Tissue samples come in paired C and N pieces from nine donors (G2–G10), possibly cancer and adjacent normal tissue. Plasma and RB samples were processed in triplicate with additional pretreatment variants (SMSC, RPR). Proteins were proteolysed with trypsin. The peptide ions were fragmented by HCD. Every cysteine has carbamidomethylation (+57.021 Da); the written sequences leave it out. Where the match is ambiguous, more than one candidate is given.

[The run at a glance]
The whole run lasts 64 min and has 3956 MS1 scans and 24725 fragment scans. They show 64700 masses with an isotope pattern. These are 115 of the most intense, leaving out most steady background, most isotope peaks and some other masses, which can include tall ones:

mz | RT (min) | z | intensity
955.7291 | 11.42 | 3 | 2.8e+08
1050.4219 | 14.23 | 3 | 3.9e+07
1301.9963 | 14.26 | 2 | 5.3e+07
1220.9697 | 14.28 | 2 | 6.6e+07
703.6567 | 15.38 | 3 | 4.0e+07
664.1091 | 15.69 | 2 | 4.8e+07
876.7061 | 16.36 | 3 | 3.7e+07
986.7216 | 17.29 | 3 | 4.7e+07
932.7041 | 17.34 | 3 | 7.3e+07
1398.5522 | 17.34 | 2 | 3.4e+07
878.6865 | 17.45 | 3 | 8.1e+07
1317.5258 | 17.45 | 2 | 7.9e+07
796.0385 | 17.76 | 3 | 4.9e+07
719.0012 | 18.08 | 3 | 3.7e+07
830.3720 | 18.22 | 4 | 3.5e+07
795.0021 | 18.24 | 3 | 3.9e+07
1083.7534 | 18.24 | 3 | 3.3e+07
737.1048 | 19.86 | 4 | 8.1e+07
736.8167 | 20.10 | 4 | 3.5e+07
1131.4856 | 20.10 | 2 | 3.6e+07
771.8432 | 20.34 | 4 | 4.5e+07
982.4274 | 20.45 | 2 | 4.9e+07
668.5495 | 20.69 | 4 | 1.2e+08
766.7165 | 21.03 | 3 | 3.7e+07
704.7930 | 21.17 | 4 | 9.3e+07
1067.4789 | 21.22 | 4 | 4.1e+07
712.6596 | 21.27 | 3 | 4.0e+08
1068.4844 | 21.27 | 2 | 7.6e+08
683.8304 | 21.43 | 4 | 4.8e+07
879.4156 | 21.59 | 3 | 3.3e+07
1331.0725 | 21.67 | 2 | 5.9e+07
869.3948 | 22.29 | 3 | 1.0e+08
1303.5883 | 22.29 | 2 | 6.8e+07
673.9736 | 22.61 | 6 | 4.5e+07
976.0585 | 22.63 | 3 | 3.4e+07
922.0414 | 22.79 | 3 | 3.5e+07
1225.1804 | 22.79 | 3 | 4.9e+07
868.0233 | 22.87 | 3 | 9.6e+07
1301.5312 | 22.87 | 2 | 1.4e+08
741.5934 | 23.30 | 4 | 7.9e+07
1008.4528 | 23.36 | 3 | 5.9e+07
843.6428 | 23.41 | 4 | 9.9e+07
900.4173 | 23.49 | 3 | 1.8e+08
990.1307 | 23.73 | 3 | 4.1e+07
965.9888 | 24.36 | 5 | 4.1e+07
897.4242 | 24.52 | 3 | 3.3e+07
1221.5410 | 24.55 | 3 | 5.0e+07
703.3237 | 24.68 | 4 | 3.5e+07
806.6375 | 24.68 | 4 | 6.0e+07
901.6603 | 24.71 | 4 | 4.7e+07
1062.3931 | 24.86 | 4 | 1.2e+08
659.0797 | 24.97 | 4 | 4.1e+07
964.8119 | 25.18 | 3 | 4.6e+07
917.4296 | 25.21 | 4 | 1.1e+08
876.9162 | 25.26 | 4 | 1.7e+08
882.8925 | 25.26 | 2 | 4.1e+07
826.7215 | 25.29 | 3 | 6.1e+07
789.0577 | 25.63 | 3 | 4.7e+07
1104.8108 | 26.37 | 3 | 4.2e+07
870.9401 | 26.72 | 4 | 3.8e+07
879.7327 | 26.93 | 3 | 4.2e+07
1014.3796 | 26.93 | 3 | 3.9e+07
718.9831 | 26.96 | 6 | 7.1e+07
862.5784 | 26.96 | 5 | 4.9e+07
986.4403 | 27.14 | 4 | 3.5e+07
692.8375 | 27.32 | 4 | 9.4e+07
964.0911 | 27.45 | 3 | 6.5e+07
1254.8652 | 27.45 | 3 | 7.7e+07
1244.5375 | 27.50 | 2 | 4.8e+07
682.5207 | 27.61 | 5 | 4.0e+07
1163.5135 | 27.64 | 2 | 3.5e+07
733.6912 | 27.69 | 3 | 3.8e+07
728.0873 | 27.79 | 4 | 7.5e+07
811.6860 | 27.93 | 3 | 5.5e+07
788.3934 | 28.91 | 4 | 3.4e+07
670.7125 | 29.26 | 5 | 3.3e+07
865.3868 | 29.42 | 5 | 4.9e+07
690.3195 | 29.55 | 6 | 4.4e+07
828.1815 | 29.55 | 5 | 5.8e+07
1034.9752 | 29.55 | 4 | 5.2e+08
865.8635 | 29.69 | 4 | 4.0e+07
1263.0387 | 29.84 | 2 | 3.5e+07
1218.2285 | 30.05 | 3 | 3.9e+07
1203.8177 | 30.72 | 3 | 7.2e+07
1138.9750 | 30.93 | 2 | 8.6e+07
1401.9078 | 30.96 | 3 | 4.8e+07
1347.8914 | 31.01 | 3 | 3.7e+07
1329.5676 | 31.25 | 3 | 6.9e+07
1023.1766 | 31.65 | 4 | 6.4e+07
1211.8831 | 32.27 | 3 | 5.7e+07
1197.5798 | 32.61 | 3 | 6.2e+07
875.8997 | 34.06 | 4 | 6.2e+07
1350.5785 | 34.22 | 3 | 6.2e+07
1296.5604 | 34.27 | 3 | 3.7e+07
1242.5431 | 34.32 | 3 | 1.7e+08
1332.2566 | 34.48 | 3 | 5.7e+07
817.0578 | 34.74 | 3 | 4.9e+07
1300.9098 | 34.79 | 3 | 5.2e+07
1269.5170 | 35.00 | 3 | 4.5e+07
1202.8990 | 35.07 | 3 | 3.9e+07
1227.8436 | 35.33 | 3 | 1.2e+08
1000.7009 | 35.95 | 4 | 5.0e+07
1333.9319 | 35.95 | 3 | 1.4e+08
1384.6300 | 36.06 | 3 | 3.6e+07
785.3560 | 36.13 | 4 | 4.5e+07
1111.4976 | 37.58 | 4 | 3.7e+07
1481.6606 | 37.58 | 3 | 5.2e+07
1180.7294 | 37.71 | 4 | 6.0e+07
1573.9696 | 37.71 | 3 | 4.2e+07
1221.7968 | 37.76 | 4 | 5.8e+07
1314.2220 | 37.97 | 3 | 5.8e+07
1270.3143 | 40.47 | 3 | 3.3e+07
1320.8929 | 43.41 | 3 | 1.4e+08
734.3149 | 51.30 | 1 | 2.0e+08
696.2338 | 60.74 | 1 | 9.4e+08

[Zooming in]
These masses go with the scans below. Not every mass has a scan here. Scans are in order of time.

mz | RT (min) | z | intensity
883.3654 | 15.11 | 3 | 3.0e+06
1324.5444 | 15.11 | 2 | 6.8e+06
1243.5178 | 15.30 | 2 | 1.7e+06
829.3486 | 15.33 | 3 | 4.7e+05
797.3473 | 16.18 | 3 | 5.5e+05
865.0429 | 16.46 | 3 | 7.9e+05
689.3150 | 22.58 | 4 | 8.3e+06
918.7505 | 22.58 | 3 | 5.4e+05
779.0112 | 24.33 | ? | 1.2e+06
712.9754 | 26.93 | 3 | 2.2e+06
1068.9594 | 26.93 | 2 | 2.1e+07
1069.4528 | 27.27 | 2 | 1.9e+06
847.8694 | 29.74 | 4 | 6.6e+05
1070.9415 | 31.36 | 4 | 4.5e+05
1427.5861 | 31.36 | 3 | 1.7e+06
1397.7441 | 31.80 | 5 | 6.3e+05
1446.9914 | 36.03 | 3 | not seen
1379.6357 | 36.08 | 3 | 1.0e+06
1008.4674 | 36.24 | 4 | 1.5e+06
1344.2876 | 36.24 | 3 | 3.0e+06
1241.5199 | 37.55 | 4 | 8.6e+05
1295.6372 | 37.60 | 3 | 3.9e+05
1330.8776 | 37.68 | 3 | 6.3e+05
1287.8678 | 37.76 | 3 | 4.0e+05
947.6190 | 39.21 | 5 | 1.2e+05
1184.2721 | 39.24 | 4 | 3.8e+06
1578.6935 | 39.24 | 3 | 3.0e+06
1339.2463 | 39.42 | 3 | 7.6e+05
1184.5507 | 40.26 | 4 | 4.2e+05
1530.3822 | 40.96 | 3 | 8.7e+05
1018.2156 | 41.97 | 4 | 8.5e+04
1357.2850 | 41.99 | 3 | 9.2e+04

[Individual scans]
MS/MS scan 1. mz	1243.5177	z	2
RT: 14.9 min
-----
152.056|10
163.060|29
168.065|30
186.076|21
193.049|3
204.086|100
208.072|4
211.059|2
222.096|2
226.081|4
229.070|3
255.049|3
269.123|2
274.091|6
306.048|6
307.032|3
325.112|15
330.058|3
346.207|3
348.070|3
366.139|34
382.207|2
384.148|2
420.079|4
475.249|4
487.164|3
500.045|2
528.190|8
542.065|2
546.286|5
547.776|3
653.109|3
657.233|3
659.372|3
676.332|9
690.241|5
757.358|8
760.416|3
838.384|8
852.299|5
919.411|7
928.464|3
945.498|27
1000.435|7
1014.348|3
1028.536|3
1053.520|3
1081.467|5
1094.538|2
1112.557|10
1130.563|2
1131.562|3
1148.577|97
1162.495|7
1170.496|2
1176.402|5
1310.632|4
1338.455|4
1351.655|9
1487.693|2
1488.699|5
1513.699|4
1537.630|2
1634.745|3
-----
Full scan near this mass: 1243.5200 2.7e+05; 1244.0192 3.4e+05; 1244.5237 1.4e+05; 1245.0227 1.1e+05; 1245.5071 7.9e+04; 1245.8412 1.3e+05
First choice: NATLAEQAK with an N-glycan of about 1541 Da, composition not settled - probable, 90%
Fragment assignments: HexNAc-2H2O 168.07, HexNAc-H2O 186.08, HexNAc 204.09, b3-H2O 269.12, y3 346.21, HexHexNAc 366.14, b4-H2O 382.21, y4 475.25, Hex2HexNAc 528.19, y5 546.29, y6 659.37, Y2++ 676.33, Y3++ 757.36, y7 760.42, Y4++ 838.38, Y5++ 919.41, Y0 945.50, Y1 1148.58, Y2 1351.66, Y3 1513.70

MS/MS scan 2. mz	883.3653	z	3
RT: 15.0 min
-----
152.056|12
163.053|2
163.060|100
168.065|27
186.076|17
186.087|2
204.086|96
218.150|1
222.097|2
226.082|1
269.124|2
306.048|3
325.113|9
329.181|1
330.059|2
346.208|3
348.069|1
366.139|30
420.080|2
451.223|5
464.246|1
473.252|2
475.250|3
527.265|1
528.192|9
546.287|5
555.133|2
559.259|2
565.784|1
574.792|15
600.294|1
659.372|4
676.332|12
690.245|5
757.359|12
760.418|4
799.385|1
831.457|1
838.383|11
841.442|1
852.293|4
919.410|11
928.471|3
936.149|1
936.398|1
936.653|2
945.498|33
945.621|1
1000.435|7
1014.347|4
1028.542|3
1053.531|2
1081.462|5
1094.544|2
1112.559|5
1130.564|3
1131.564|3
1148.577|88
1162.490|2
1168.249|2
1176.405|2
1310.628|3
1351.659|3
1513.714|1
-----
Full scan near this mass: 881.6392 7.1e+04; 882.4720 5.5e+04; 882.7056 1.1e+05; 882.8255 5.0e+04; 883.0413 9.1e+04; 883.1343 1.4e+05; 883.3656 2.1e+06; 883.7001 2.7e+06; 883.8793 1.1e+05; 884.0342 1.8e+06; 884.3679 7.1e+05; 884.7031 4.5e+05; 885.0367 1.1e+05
First choice: N(+1702.58)ATLAEQAK - probable, 90%
Fragment assignments: HexNAc-2H2O 168.07, HexNAc-H2O 186.08, b2 186.09, HexNAc 204.09, y2 218.15, b3-H2O 269.12, y3-NH3 329.18, y3 346.21, HexHexNAc 366.14, Y2+++ 451.22, Y0++ 473.25, y4 475.25, Hex2HexNAc 528.19, y5 546.29, Y4+++ 559.26, Y1++ 574.79, b6 600.29, y6 659.37, Y2++ 676.33, Y3++ 757.36, y7 760.42, b8 799.39, y8 831.46, Y4++ 838.38, Y5++ 919.41, Y0 945.50, Y1 1148.58, Y2 1351.66, Y3 1513.71

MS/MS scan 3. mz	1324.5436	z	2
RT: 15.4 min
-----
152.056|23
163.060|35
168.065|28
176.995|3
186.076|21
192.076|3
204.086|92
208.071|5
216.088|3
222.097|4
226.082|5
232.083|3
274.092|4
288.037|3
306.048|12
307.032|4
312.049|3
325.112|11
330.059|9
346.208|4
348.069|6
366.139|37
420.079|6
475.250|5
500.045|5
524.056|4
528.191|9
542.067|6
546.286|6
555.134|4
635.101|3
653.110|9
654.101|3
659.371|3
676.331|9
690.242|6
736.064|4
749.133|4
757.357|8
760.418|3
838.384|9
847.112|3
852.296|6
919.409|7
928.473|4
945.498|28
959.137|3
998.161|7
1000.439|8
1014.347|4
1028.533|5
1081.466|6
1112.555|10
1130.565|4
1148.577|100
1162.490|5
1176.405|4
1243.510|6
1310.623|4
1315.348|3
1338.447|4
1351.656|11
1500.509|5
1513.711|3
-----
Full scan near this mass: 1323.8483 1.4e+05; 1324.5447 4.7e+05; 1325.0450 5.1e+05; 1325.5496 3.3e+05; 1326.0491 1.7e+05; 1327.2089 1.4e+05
First choice: NATLAEQAK plus an N-glycan near 1703 Da; its composition is open - probable, 90%
Fragment assignments: HexNAc-2H2O 168.07, HexNAc-H2O 186.08, HexNAc 204.09, y3 346.21, HexHexNAc 366.14, y4 475.25, Hex2HexNAc 528.19, y5 546.29, y6 659.37, Y2++ 676.33, Y3++ 757.36, y7 760.42, Y4++ 838.38, Y5++ 919.41, Y0 945.50, Y1 1148.58, Y2 1351.66, Y3 1513.71

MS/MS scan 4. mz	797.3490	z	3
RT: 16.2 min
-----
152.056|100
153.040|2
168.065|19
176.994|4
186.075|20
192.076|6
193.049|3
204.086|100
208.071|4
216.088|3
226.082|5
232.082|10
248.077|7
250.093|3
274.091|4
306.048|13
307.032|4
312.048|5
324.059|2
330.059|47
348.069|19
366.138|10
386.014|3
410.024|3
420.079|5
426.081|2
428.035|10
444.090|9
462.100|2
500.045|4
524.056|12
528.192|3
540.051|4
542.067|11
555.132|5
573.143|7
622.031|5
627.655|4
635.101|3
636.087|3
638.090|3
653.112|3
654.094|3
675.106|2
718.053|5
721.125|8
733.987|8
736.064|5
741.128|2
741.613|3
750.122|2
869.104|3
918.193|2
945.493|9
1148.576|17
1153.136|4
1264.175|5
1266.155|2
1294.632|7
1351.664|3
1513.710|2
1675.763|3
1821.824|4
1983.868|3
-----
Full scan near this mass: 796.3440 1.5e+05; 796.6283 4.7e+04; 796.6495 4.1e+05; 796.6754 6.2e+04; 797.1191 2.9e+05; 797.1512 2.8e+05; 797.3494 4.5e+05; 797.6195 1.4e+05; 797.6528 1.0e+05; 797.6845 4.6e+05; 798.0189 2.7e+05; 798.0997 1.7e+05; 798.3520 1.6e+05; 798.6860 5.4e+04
First choice: no confident match

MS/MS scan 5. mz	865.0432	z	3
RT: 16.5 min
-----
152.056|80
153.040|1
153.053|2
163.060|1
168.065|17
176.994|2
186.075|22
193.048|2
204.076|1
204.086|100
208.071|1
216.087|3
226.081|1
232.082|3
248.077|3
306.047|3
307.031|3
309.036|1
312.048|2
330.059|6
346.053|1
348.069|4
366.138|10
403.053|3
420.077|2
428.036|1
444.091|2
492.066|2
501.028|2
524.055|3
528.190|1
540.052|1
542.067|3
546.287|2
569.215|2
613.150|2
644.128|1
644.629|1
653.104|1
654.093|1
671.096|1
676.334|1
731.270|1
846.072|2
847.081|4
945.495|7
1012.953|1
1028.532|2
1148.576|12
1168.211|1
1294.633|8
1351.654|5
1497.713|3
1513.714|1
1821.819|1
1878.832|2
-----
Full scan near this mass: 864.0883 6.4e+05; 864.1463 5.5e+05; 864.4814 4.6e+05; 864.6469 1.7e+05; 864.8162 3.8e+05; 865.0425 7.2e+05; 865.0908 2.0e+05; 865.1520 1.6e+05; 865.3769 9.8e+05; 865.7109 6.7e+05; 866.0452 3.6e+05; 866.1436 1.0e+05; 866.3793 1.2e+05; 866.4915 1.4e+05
First choice: no reliable match

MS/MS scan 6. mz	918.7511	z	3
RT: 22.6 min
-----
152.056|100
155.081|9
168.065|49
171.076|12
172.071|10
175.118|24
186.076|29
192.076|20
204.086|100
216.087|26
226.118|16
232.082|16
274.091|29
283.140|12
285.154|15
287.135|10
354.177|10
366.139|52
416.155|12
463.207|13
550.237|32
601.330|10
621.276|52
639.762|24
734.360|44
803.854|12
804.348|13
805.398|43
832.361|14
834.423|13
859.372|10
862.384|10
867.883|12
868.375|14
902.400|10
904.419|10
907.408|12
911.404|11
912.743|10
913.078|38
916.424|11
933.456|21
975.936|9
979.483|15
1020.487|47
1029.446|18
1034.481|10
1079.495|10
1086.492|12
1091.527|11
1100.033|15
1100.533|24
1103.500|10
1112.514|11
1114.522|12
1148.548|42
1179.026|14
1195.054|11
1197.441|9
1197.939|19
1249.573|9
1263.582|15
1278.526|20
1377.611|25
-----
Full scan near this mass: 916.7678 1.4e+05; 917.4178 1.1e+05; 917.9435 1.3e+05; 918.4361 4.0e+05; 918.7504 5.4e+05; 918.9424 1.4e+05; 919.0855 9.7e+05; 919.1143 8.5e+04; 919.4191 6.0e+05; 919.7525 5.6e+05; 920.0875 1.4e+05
First choice: IGNNGQIHYDHQNDGASQALASCQR - secure, 99%
Fragment assignments: internal-GN 172.07, y1 175.12, b3 285.15, internal-ASQ 287.14, internal-HYD 416.16, y3 463.21, y4 550.24, y5 621.28, y6 734.36, b14++ 803.85, b14++ iso1 804.35, y7 805.40, b15++ 832.36, b8 834.42, b16-NH3++ 859.37, b16++ 867.88, b17-H2O++ 902.40, b17++ 911.40, parent-H2O+++ 912.74, parent-NH3+++ 913.08, y8-NH3 916.42, y8 933.46, b9-H2O 979.48, y9 1020.49, y18++ 1029.45, y10 1091.53, b10 1112.51, y11 1148.55, b11 1249.57, y12 1263.58

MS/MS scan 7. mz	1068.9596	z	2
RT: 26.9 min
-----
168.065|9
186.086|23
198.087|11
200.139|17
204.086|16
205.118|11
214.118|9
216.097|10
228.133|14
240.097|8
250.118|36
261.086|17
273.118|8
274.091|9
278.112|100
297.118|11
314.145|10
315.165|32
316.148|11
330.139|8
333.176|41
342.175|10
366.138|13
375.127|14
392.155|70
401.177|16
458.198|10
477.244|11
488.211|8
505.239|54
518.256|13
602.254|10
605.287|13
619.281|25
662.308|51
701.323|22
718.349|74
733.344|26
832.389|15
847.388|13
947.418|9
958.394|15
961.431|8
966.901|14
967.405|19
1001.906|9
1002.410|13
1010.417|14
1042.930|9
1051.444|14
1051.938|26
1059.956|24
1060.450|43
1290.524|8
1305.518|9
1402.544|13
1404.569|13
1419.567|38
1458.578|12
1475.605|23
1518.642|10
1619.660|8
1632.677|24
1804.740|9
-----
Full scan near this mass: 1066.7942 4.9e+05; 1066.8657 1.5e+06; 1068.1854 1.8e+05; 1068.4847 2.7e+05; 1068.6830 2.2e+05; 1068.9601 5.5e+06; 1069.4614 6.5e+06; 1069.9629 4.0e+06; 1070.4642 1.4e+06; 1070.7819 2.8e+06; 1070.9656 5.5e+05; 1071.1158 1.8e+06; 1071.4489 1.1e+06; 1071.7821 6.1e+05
First choice: DNETDQGSNSEKVAEEAGEK - uncertain, 60%
Fragment assignments: internal-QGS 273.12, y3-H2O 315.17, y3-NH3 316.15, y3 333.18, y6 662.31, y7 733.34, y8 832.39, parent-H2O++ 1059.96, parent-NH3++ 1060.45, b12 1305.52, b13 1404.57, b14-NH3 1458.58, b14 1475.61, b17 1804.74

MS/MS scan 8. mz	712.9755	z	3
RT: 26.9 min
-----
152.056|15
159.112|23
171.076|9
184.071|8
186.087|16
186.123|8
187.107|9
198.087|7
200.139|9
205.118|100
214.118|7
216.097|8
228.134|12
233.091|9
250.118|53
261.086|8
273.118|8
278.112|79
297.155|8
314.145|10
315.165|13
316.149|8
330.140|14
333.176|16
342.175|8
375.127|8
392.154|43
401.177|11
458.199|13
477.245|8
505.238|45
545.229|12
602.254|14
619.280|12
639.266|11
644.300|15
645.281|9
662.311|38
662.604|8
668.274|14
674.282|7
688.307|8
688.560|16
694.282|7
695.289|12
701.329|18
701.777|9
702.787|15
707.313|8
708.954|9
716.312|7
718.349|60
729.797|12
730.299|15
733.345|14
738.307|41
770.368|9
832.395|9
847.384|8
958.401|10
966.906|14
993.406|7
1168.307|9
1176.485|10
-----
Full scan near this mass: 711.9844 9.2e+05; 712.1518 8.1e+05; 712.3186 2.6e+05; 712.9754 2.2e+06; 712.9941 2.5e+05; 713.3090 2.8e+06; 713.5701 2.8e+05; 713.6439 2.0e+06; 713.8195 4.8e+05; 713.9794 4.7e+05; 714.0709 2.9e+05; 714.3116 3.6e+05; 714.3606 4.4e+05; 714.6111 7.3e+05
First choice: DNETDQGSNSEKVAEEAGEK - uncertain, 60%
Fragment assignments: y3-H2O 315.17, y3-NH3 316.15, y3 333.18, y6-H2O 644.30, y6-NH3 645.28, y6 662.31, b13-NH3++ 694.28, b13++ 702.79, parent-NH3+++ 707.31, y7-NH3 716.31, b14-NH3++ 729.80, b14-NH3++ iso1 730.30, y7 733.35, b14++ 738.31, y8 832.40

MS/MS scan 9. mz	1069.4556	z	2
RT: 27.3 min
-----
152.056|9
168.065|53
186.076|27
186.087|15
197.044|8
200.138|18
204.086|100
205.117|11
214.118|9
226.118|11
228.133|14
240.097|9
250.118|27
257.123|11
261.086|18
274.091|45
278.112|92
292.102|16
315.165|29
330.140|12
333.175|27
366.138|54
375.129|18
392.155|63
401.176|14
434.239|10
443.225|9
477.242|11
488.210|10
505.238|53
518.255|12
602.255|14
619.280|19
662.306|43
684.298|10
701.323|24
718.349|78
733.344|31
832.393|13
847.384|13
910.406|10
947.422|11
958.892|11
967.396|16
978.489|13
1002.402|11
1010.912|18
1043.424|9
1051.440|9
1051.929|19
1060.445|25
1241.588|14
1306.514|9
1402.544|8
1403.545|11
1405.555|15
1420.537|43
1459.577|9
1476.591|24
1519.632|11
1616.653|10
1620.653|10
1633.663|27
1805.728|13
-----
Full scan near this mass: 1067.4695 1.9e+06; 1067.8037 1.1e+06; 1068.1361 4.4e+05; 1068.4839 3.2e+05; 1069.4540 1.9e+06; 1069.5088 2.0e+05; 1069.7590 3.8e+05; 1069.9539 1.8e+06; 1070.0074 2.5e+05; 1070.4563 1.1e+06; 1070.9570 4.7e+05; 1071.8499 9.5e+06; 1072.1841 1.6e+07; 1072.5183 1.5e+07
First choice: no reliable match

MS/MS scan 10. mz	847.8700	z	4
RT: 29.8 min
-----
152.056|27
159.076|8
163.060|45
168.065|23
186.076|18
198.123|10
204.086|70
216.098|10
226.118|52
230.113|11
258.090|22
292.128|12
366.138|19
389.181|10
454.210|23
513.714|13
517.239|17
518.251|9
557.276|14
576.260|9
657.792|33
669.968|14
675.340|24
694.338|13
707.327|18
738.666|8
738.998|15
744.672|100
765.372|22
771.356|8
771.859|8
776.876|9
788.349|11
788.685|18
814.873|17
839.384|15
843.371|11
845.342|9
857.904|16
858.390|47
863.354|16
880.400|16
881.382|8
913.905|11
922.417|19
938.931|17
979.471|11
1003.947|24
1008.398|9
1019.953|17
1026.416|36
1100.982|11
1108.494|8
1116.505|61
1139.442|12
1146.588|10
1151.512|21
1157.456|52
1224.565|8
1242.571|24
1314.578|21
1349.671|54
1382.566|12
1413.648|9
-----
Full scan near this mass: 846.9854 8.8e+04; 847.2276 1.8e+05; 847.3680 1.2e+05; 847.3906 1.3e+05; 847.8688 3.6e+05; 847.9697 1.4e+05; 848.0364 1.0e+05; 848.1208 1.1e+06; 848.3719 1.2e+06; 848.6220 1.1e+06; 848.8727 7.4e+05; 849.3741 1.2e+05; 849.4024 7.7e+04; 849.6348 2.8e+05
First choice: TGAGDMTTQYMPQYQSSQVYGDVDAHSTHGR - secure, 99%
Fragment assignments: b2 159.08, internal-PQ-CO 198.12, internal-QS 216.10, internal-PQ 226.12, b3 230.11, internal-QY 292.13, internal-PQY 389.18, internal-PQYQ 517.24, y5 557.28, y11++ 576.26, y12++ 657.79, y6 694.34, y13++ 707.33, y20+++ 744.67, y7 765.37, y14++ 771.36, y14++ iso1 771.86, y21+++ 788.35, y21+++ iso1 788.69, y15++ 814.87, parent-H2O++++ 843.37, b9-H2O 845.34, y16++ 858.39, b9 863.35, y8 880.40, y17-NH3++ 913.91, y17++ 922.42, y9 979.47, y18++ 1003.95, b10-H2O 1008.40, b10 1026.42, y20++ 1116.51, b11-H2O 1139.44, y11 1151.51, b11 1157.46, y12 1314.58, b13 1382.57, y13 1413.65

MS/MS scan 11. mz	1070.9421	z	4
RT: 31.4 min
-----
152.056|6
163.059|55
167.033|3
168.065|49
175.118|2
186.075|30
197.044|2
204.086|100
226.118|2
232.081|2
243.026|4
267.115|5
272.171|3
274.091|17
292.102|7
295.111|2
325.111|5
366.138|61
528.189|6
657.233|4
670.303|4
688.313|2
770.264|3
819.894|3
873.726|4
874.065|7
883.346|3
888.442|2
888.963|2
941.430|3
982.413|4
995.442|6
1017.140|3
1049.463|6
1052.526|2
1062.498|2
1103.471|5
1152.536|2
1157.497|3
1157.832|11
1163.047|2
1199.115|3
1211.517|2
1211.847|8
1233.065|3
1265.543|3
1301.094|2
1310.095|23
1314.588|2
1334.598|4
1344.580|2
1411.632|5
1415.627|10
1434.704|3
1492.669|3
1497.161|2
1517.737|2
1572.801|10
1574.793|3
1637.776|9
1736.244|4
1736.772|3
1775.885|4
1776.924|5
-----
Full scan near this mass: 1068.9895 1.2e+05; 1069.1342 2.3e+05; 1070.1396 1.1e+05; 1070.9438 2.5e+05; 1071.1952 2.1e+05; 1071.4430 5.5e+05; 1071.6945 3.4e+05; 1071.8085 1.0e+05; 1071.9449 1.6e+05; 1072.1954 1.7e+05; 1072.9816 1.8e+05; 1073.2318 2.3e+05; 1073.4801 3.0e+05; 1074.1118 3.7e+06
First choice: MYSEGSDIVPQSNETALHYFK plus an N-glycan near 1865 Da; its composition is open - probable, 90%
Fragment assignments: HexNAc-2H2O 168.07, HexNAc-H2O 186.08, HexNAc 204.09, internal-PQ 226.12, a2 267.12, b2 295.11, HexHexNAc 366.14, Hex2HexNAc 528.19, b7 770.26, Y1+++ 873.73, Y1+++ iso1 874.07, b8 883.35, Y2+++ 941.43, b9 982.41, Y3+++ 995.44, Y4+++ 1049.46, Y5+++ 1103.47, Y1++ 1310.10, Y2++ 1411.63, y12 1434.70, Y3++ 1492.67

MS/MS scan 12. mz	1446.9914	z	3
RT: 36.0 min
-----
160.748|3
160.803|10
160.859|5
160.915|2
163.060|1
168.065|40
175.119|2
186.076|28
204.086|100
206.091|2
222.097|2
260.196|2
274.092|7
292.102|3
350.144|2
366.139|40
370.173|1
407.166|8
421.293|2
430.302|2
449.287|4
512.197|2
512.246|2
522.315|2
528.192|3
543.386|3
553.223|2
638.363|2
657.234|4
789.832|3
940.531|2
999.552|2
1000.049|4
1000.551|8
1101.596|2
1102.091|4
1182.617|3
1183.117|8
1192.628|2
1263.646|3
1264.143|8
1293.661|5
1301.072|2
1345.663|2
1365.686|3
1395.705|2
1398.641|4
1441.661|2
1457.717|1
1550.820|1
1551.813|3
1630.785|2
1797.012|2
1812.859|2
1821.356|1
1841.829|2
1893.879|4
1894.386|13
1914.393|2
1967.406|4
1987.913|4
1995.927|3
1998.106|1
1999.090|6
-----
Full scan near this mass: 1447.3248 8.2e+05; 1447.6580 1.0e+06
First choice: unknown

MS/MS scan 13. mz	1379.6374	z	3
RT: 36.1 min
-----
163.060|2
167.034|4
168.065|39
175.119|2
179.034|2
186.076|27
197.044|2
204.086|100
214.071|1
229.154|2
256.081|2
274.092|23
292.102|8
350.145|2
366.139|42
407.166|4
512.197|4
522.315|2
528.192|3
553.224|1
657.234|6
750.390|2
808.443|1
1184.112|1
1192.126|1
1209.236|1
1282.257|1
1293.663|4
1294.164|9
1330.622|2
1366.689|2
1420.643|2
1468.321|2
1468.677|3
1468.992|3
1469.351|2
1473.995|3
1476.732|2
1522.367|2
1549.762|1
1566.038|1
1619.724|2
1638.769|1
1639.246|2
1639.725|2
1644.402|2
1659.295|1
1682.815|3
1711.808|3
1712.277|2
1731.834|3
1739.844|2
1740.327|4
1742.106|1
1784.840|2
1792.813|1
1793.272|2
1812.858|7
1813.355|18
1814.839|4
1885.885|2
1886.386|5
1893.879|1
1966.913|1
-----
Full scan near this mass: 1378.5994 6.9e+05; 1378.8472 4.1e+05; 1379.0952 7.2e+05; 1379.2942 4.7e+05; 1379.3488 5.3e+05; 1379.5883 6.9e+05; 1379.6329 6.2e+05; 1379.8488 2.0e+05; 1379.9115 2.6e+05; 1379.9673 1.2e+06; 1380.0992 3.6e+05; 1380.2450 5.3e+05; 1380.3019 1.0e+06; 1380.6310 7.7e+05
First choice: no confident match

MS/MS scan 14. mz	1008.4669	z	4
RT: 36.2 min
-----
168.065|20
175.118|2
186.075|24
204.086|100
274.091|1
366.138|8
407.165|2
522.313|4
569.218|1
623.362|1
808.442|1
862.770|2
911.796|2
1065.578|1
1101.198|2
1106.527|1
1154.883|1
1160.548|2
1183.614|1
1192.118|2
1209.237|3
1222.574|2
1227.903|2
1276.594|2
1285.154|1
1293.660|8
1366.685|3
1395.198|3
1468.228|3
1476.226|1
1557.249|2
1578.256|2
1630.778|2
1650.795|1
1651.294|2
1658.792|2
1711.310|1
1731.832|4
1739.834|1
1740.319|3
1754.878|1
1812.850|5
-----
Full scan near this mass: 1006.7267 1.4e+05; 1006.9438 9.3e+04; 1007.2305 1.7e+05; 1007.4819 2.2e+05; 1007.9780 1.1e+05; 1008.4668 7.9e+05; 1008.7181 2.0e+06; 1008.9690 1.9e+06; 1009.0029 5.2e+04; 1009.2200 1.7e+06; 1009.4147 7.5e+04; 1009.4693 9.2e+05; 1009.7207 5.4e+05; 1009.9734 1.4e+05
First choice: LGLSFNSISAVDN(+1647.61)GSLANTPHLR - probable, 90%
Fragment assignments: HexNAc-2H2O 168.07, y1 175.12, HexNAc-H2O 186.08, HexNAc 204.09, HexHexNAc 366.14, y4 522.31, y5 623.36, y7 808.44, Y1+++ 862.77, y10 1065.58, Y0++ 1192.12, Y1++ 1293.66, Y1+Fuc++ 1366.69, Y2++ 1395.20, Y2+Fuc++ 1468.23, Y3++ 1476.23, Y4++ 1557.25

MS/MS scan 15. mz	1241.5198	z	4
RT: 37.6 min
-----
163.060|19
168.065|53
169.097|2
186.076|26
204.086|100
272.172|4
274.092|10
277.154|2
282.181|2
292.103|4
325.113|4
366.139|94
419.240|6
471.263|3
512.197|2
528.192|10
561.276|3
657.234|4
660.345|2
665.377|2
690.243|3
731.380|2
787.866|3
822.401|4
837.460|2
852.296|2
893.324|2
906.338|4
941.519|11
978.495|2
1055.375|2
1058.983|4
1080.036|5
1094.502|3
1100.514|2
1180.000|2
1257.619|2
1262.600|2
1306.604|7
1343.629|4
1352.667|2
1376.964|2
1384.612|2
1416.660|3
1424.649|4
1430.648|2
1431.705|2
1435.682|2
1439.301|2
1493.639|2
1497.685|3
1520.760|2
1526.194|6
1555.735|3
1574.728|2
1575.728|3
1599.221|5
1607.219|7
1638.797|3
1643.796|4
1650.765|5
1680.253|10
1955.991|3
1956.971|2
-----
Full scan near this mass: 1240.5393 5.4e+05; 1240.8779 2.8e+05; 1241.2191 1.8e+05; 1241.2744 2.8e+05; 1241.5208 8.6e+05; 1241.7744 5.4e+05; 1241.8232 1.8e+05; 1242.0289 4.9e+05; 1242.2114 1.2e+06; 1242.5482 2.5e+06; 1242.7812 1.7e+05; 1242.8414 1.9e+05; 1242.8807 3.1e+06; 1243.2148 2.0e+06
First choice: IYVLDGTQN(+3007.06)DTAFVFPR - probable, 90%
Fragment assignments: HexNAc-2H2O 168.07, HexNAc-H2O 186.08, HexNAc 204.09, y2 272.17, NeuAc-H2O 274.09, b2 277.15, NeuAc 292.10, HexHexNAc 366.14, y3 419.24, HexHexNAcFuc 512.20, Hex2HexNAc 528.19, HexHexNAcNeuAc 657.23, y5 665.38, y7 837.46, Y0++ 978.50, Y1++ 1080.04, Y3++ 1262.60, Y4++ 1343.63, y12 1352.67, Y5++ 1424.65, Y0 1955.99

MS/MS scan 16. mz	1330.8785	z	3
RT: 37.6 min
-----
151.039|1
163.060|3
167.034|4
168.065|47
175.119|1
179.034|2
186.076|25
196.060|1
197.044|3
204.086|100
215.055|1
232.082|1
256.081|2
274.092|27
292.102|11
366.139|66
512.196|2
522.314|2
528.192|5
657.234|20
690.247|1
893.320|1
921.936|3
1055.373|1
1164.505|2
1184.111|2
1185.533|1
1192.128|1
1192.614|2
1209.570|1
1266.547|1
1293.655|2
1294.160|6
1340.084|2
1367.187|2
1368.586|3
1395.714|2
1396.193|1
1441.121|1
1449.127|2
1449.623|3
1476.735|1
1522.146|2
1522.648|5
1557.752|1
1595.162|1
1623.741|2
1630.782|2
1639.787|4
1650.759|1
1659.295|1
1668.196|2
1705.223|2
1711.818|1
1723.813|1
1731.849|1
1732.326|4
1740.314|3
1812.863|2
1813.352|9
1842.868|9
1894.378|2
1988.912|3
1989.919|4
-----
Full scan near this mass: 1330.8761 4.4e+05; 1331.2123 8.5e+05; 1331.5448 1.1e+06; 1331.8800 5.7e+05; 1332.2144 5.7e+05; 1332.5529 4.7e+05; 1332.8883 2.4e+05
First choice: no reliable match

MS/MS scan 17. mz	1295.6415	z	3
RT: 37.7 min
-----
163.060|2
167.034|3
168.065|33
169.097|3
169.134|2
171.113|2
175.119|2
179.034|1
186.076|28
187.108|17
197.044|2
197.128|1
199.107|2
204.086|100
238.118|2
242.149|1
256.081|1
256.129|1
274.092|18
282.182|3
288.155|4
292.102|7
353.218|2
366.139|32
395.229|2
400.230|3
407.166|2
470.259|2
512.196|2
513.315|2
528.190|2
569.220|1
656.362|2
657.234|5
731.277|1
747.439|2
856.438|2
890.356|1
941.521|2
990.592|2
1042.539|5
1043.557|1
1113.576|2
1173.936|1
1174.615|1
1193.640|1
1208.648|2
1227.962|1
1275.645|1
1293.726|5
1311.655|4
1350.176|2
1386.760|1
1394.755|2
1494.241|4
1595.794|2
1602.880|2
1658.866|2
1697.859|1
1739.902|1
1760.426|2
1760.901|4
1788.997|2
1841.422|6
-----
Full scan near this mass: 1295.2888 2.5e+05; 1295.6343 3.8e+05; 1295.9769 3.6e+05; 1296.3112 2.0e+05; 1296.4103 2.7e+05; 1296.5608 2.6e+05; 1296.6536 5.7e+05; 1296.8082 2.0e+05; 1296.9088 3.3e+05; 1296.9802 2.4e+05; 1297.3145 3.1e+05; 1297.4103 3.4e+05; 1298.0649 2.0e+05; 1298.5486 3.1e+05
First choice: no peptide assigned

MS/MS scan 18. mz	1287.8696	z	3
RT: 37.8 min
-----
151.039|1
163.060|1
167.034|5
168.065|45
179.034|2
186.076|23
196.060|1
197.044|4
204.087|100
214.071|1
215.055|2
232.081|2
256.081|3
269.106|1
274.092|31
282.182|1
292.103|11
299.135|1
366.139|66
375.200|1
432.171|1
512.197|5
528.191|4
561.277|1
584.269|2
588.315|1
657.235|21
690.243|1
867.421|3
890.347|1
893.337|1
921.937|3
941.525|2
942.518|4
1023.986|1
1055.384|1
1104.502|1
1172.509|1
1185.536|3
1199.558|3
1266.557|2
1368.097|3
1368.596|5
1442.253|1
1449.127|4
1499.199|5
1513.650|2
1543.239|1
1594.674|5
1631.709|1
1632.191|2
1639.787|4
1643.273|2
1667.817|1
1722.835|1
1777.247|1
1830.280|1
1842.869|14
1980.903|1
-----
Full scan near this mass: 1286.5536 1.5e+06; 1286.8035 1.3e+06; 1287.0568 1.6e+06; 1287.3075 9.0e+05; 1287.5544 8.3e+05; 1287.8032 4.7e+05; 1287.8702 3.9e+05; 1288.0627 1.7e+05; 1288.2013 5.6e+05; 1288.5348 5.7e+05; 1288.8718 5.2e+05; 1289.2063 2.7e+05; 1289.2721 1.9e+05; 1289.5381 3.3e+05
First choice: not identified

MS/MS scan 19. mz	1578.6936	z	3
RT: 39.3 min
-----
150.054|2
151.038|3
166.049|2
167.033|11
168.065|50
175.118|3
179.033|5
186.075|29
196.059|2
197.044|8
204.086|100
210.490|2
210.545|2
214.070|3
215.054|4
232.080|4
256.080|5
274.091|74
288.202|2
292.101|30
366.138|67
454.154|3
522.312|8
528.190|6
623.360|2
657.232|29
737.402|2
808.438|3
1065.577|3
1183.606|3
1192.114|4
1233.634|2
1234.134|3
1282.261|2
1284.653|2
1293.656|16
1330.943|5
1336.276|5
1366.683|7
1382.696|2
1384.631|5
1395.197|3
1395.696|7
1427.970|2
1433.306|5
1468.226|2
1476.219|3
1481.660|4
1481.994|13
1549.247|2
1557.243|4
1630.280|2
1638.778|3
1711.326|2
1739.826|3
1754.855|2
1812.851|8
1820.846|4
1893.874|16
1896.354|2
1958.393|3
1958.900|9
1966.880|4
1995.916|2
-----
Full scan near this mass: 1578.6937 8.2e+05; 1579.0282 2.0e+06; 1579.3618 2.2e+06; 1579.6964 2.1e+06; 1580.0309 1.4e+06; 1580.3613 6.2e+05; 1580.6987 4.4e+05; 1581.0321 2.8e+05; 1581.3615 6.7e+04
First choice: LGLSFNSISAVDN(+2350.83)GSLANTPHLR - probable, 90%
Fragment assignments: HexNAc-2H2O 168.07, y1 175.12, HexNAc-H2O 186.08, HexNAc 204.09, NeuAc-H2O 274.09, y2 288.20, NeuAc 292.10, HexHexNAc 366.14, y4 522.31, Hex2HexNAc 528.19, y5 623.36, HexHexNAcNeuAc 657.23, y6 737.40, y7 808.44, y10 1065.58, Y0++ 1192.11, Y1++ 1293.66, Y1+Fuc++ 1366.68, Y2++ 1395.20, Y2++ iso1 1395.70, Y2+Fuc++ 1468.23, Y3++ 1476.22, Y4++ 1557.24

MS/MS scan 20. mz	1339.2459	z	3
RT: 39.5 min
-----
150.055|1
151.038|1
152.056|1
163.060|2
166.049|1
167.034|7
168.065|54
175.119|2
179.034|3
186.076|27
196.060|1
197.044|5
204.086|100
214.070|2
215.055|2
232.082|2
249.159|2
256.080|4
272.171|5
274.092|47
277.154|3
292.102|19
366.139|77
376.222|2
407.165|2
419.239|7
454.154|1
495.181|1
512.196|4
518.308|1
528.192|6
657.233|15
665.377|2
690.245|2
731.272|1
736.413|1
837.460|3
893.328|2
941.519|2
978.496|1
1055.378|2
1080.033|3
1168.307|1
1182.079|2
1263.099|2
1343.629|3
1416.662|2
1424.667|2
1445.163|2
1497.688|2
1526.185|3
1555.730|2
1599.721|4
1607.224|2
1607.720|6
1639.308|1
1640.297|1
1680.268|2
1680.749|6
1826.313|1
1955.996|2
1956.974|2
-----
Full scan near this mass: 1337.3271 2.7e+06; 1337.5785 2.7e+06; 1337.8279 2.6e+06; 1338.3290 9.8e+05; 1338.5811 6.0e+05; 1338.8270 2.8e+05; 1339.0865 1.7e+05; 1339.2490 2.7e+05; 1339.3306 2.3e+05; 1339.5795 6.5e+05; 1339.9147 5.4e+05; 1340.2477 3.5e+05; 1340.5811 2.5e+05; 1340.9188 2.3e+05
First choice: IYVLDGTQN(+2059.73)DTAFVFPR - probable, 90%
Fragment assignments: HexNAc-2H2O 168.07, y1 175.12, HexNAc-H2O 186.08, HexNAc 204.09, a2 249.16, y2 272.17, NeuAc-H2O 274.09, b2 277.15, NeuAc 292.10, HexHexNAc 366.14, b3 376.22, y3 419.24, HexHexNAcFuc 512.20, y4 518.31, Hex2HexNAc 528.19, HexHexNAcNeuAc 657.23, y5 665.38, y6 736.41, y7 837.46, Y0++ 978.50, Y1++ 1080.03, Y4++ 1343.63, Y0 1956.00

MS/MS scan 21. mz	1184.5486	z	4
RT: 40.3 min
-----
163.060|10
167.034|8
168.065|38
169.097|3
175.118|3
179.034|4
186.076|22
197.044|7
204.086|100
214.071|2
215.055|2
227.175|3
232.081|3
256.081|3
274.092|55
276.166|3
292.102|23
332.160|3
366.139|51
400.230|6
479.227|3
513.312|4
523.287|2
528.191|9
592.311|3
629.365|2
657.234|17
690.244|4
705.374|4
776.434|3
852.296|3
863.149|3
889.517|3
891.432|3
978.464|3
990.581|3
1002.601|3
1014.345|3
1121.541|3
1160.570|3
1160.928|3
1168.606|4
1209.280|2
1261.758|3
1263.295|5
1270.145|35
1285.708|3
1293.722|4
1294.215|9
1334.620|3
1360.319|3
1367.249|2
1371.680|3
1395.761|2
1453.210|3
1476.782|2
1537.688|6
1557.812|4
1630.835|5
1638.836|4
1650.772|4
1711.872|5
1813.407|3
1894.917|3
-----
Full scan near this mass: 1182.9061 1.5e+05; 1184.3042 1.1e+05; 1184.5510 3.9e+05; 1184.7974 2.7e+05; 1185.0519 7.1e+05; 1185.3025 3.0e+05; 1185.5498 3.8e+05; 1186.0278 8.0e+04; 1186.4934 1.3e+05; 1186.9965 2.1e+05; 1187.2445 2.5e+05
First choice: no peptide assigned

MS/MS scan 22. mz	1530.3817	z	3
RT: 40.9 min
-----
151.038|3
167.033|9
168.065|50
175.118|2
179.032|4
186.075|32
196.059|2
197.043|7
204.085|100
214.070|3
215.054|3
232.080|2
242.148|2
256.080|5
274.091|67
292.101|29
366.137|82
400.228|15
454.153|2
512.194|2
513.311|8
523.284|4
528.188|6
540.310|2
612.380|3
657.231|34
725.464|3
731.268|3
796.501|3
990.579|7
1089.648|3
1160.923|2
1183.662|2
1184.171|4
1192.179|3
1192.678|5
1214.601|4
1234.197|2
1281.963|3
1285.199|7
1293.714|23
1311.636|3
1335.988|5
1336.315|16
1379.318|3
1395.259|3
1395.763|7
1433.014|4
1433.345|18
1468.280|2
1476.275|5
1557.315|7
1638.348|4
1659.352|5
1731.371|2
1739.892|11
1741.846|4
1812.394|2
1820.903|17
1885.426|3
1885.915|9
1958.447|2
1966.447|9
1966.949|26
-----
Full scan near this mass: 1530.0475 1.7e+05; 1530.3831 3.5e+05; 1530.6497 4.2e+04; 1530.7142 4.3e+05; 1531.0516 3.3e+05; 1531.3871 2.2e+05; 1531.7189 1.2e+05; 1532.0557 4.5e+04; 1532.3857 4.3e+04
First choice: QLINALQINNTAVGHALVLPAGR with an N-glycan of about 2206 Da, composition not settled - probable, 90%
Fragment assignments: HexNAc-2H2O 168.07, y1 175.12, HexNAc-H2O 186.08, HexNAc 204.09, b2 242.15, NeuAc-H2O 274.09, NeuAc 292.10, HexHexNAc 366.14, y4 400.23, HexHexNAcFuc 512.19, y5 513.31, b5-NH3 523.28, Hex2HexNAc 528.19, b5 540.31, y6 612.38, HexHexNAcNeuAc 657.23, y7 725.46, y8 796.50, y10 990.58, y11 1089.65, Y0++ 1192.18, Y0++ iso1 1192.68, Y1++ 1293.71, Y2++ 1395.26, Y2++ iso1 1395.76, Y2+Fuc++ 1468.28, Y3++ 1476.28, Y4++ 1557.32

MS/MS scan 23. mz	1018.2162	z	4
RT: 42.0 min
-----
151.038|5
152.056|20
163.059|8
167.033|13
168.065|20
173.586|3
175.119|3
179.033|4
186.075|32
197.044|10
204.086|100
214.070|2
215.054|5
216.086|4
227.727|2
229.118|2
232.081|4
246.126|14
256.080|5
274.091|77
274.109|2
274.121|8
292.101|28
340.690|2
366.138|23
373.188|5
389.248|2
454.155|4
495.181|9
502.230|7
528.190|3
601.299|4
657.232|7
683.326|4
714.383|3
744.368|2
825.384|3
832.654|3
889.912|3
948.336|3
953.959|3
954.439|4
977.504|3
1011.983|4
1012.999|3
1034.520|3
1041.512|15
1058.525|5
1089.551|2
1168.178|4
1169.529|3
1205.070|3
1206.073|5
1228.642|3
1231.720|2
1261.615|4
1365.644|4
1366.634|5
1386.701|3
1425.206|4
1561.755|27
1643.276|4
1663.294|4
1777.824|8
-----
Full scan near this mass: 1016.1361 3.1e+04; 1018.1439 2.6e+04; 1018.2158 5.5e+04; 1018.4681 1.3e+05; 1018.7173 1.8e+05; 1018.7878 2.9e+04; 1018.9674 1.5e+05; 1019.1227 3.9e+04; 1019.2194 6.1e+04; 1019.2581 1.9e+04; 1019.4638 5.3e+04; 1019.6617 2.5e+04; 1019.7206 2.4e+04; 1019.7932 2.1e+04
First choice: CIVEVISDTLSKPSPMPVSQECFETLR plus O-linked sugar of composition HexNAc1Hex1NeuAc2 (+947.323 Da), site not determined - probable, 90%
Fragment assignments: HexNAc-2H2O 168.07, y1 175.12, HexNAc-H2O 186.08, HexNAc 204.09, internal-VE 229.12, a2 246.13, NeuAc-H2O 274.09, b2 274.12, NeuAc 292.10, HexHexNAc 366.14, b3 373.19, y3 389.25, b4 502.23, b5 601.30, HexHexNAcNeuAc 657.23, y11++ 683.33, b6 714.38, y6 825.38, y7 954.44, b18++ 977.50, Y0+++ 1041.51, y9 1169.53, y21++ 1205.07, y22++ 1261.62, y11 1365.64, y25++ 1425.21, Y0++ 1561.76, Y1++ 1663.29, y15 1777.82

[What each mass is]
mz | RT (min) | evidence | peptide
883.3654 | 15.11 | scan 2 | N(+1702.58)ATLAEQAK
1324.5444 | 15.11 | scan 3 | NATLAEQAK carrying about 1703 Da of N-glycan of unsettled composition
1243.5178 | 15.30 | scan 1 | NATLAEQAK plus an N-glycan near 1541 Da; its composition is open
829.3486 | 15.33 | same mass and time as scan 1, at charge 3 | NATLAEQAK, glycosylated (about 1541 Da of glycan, composition uncertain)
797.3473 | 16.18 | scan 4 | no label
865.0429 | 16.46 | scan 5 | no label
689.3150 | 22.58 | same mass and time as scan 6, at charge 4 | IGNNGQIHYDHQNDGASQALASCQR
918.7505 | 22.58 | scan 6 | IGNNGQIHYDHQNDGASQALASCQR
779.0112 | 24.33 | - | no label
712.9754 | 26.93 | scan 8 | DNETDQGSNSEKVAEEAGEK (uncertain)
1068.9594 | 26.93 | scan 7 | DNETDQGSNSEKVAEEAGEK (uncertain)
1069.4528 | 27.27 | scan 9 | no label
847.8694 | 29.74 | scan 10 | TGAGDMTTQYMPQYQSSQVYGDVDAHSTHGR
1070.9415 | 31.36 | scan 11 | MYSEGSDIVPQSNETALHYFK plus an N-glycan near 1865 Da; its composition is open
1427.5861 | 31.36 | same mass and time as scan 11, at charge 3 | MYSEGSDIVPQSNETALHYFK carrying about 1865 Da of N-glycan of unsettled composition
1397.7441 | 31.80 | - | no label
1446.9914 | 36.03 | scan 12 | no label
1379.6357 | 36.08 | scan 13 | no label
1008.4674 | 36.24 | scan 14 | LGLSFNSISAVDN(+1647.61)GSLANTPHLR
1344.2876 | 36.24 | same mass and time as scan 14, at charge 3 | LGLSFNSISAVDN(+1647.61)GSLANTPHLR
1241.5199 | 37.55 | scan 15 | IYVLDGTQN(+3007.06)DTAFVFPR
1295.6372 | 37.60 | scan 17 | no label
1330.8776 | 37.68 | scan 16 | no label
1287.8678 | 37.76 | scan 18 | no label
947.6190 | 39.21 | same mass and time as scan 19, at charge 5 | LGLSFNSISAVDN(+2350.83)GSLANTPHLR
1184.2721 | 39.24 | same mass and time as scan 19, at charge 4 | LGLSFNSISAVDN(+2350.83)GSLANTPHLR
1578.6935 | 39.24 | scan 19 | LGLSFNSISAVDN(+2350.83)GSLANTPHLR
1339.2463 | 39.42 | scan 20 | IYVLDGTQN(+2059.73)DTAFVFPR
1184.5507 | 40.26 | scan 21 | no label
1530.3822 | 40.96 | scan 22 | QLINALQINNTAVGHALVLPAGR, glycosylated (about 2206 Da of glycan, composition uncertain)
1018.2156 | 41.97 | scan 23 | CIVEVISDTLSKPSPMPVSQECFETLR, carrying O-linked sugar of composition HexNAc1Hex1NeuAc2 (+947.323 Da) at an undetermined site
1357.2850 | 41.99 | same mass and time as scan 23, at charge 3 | CIVEVISDTLSKPSPMPVSQECFETLR and O-linked sugar of composition HexNAc1Hex1NeuAc2 (+947.323 Da), position not fixed by the fragments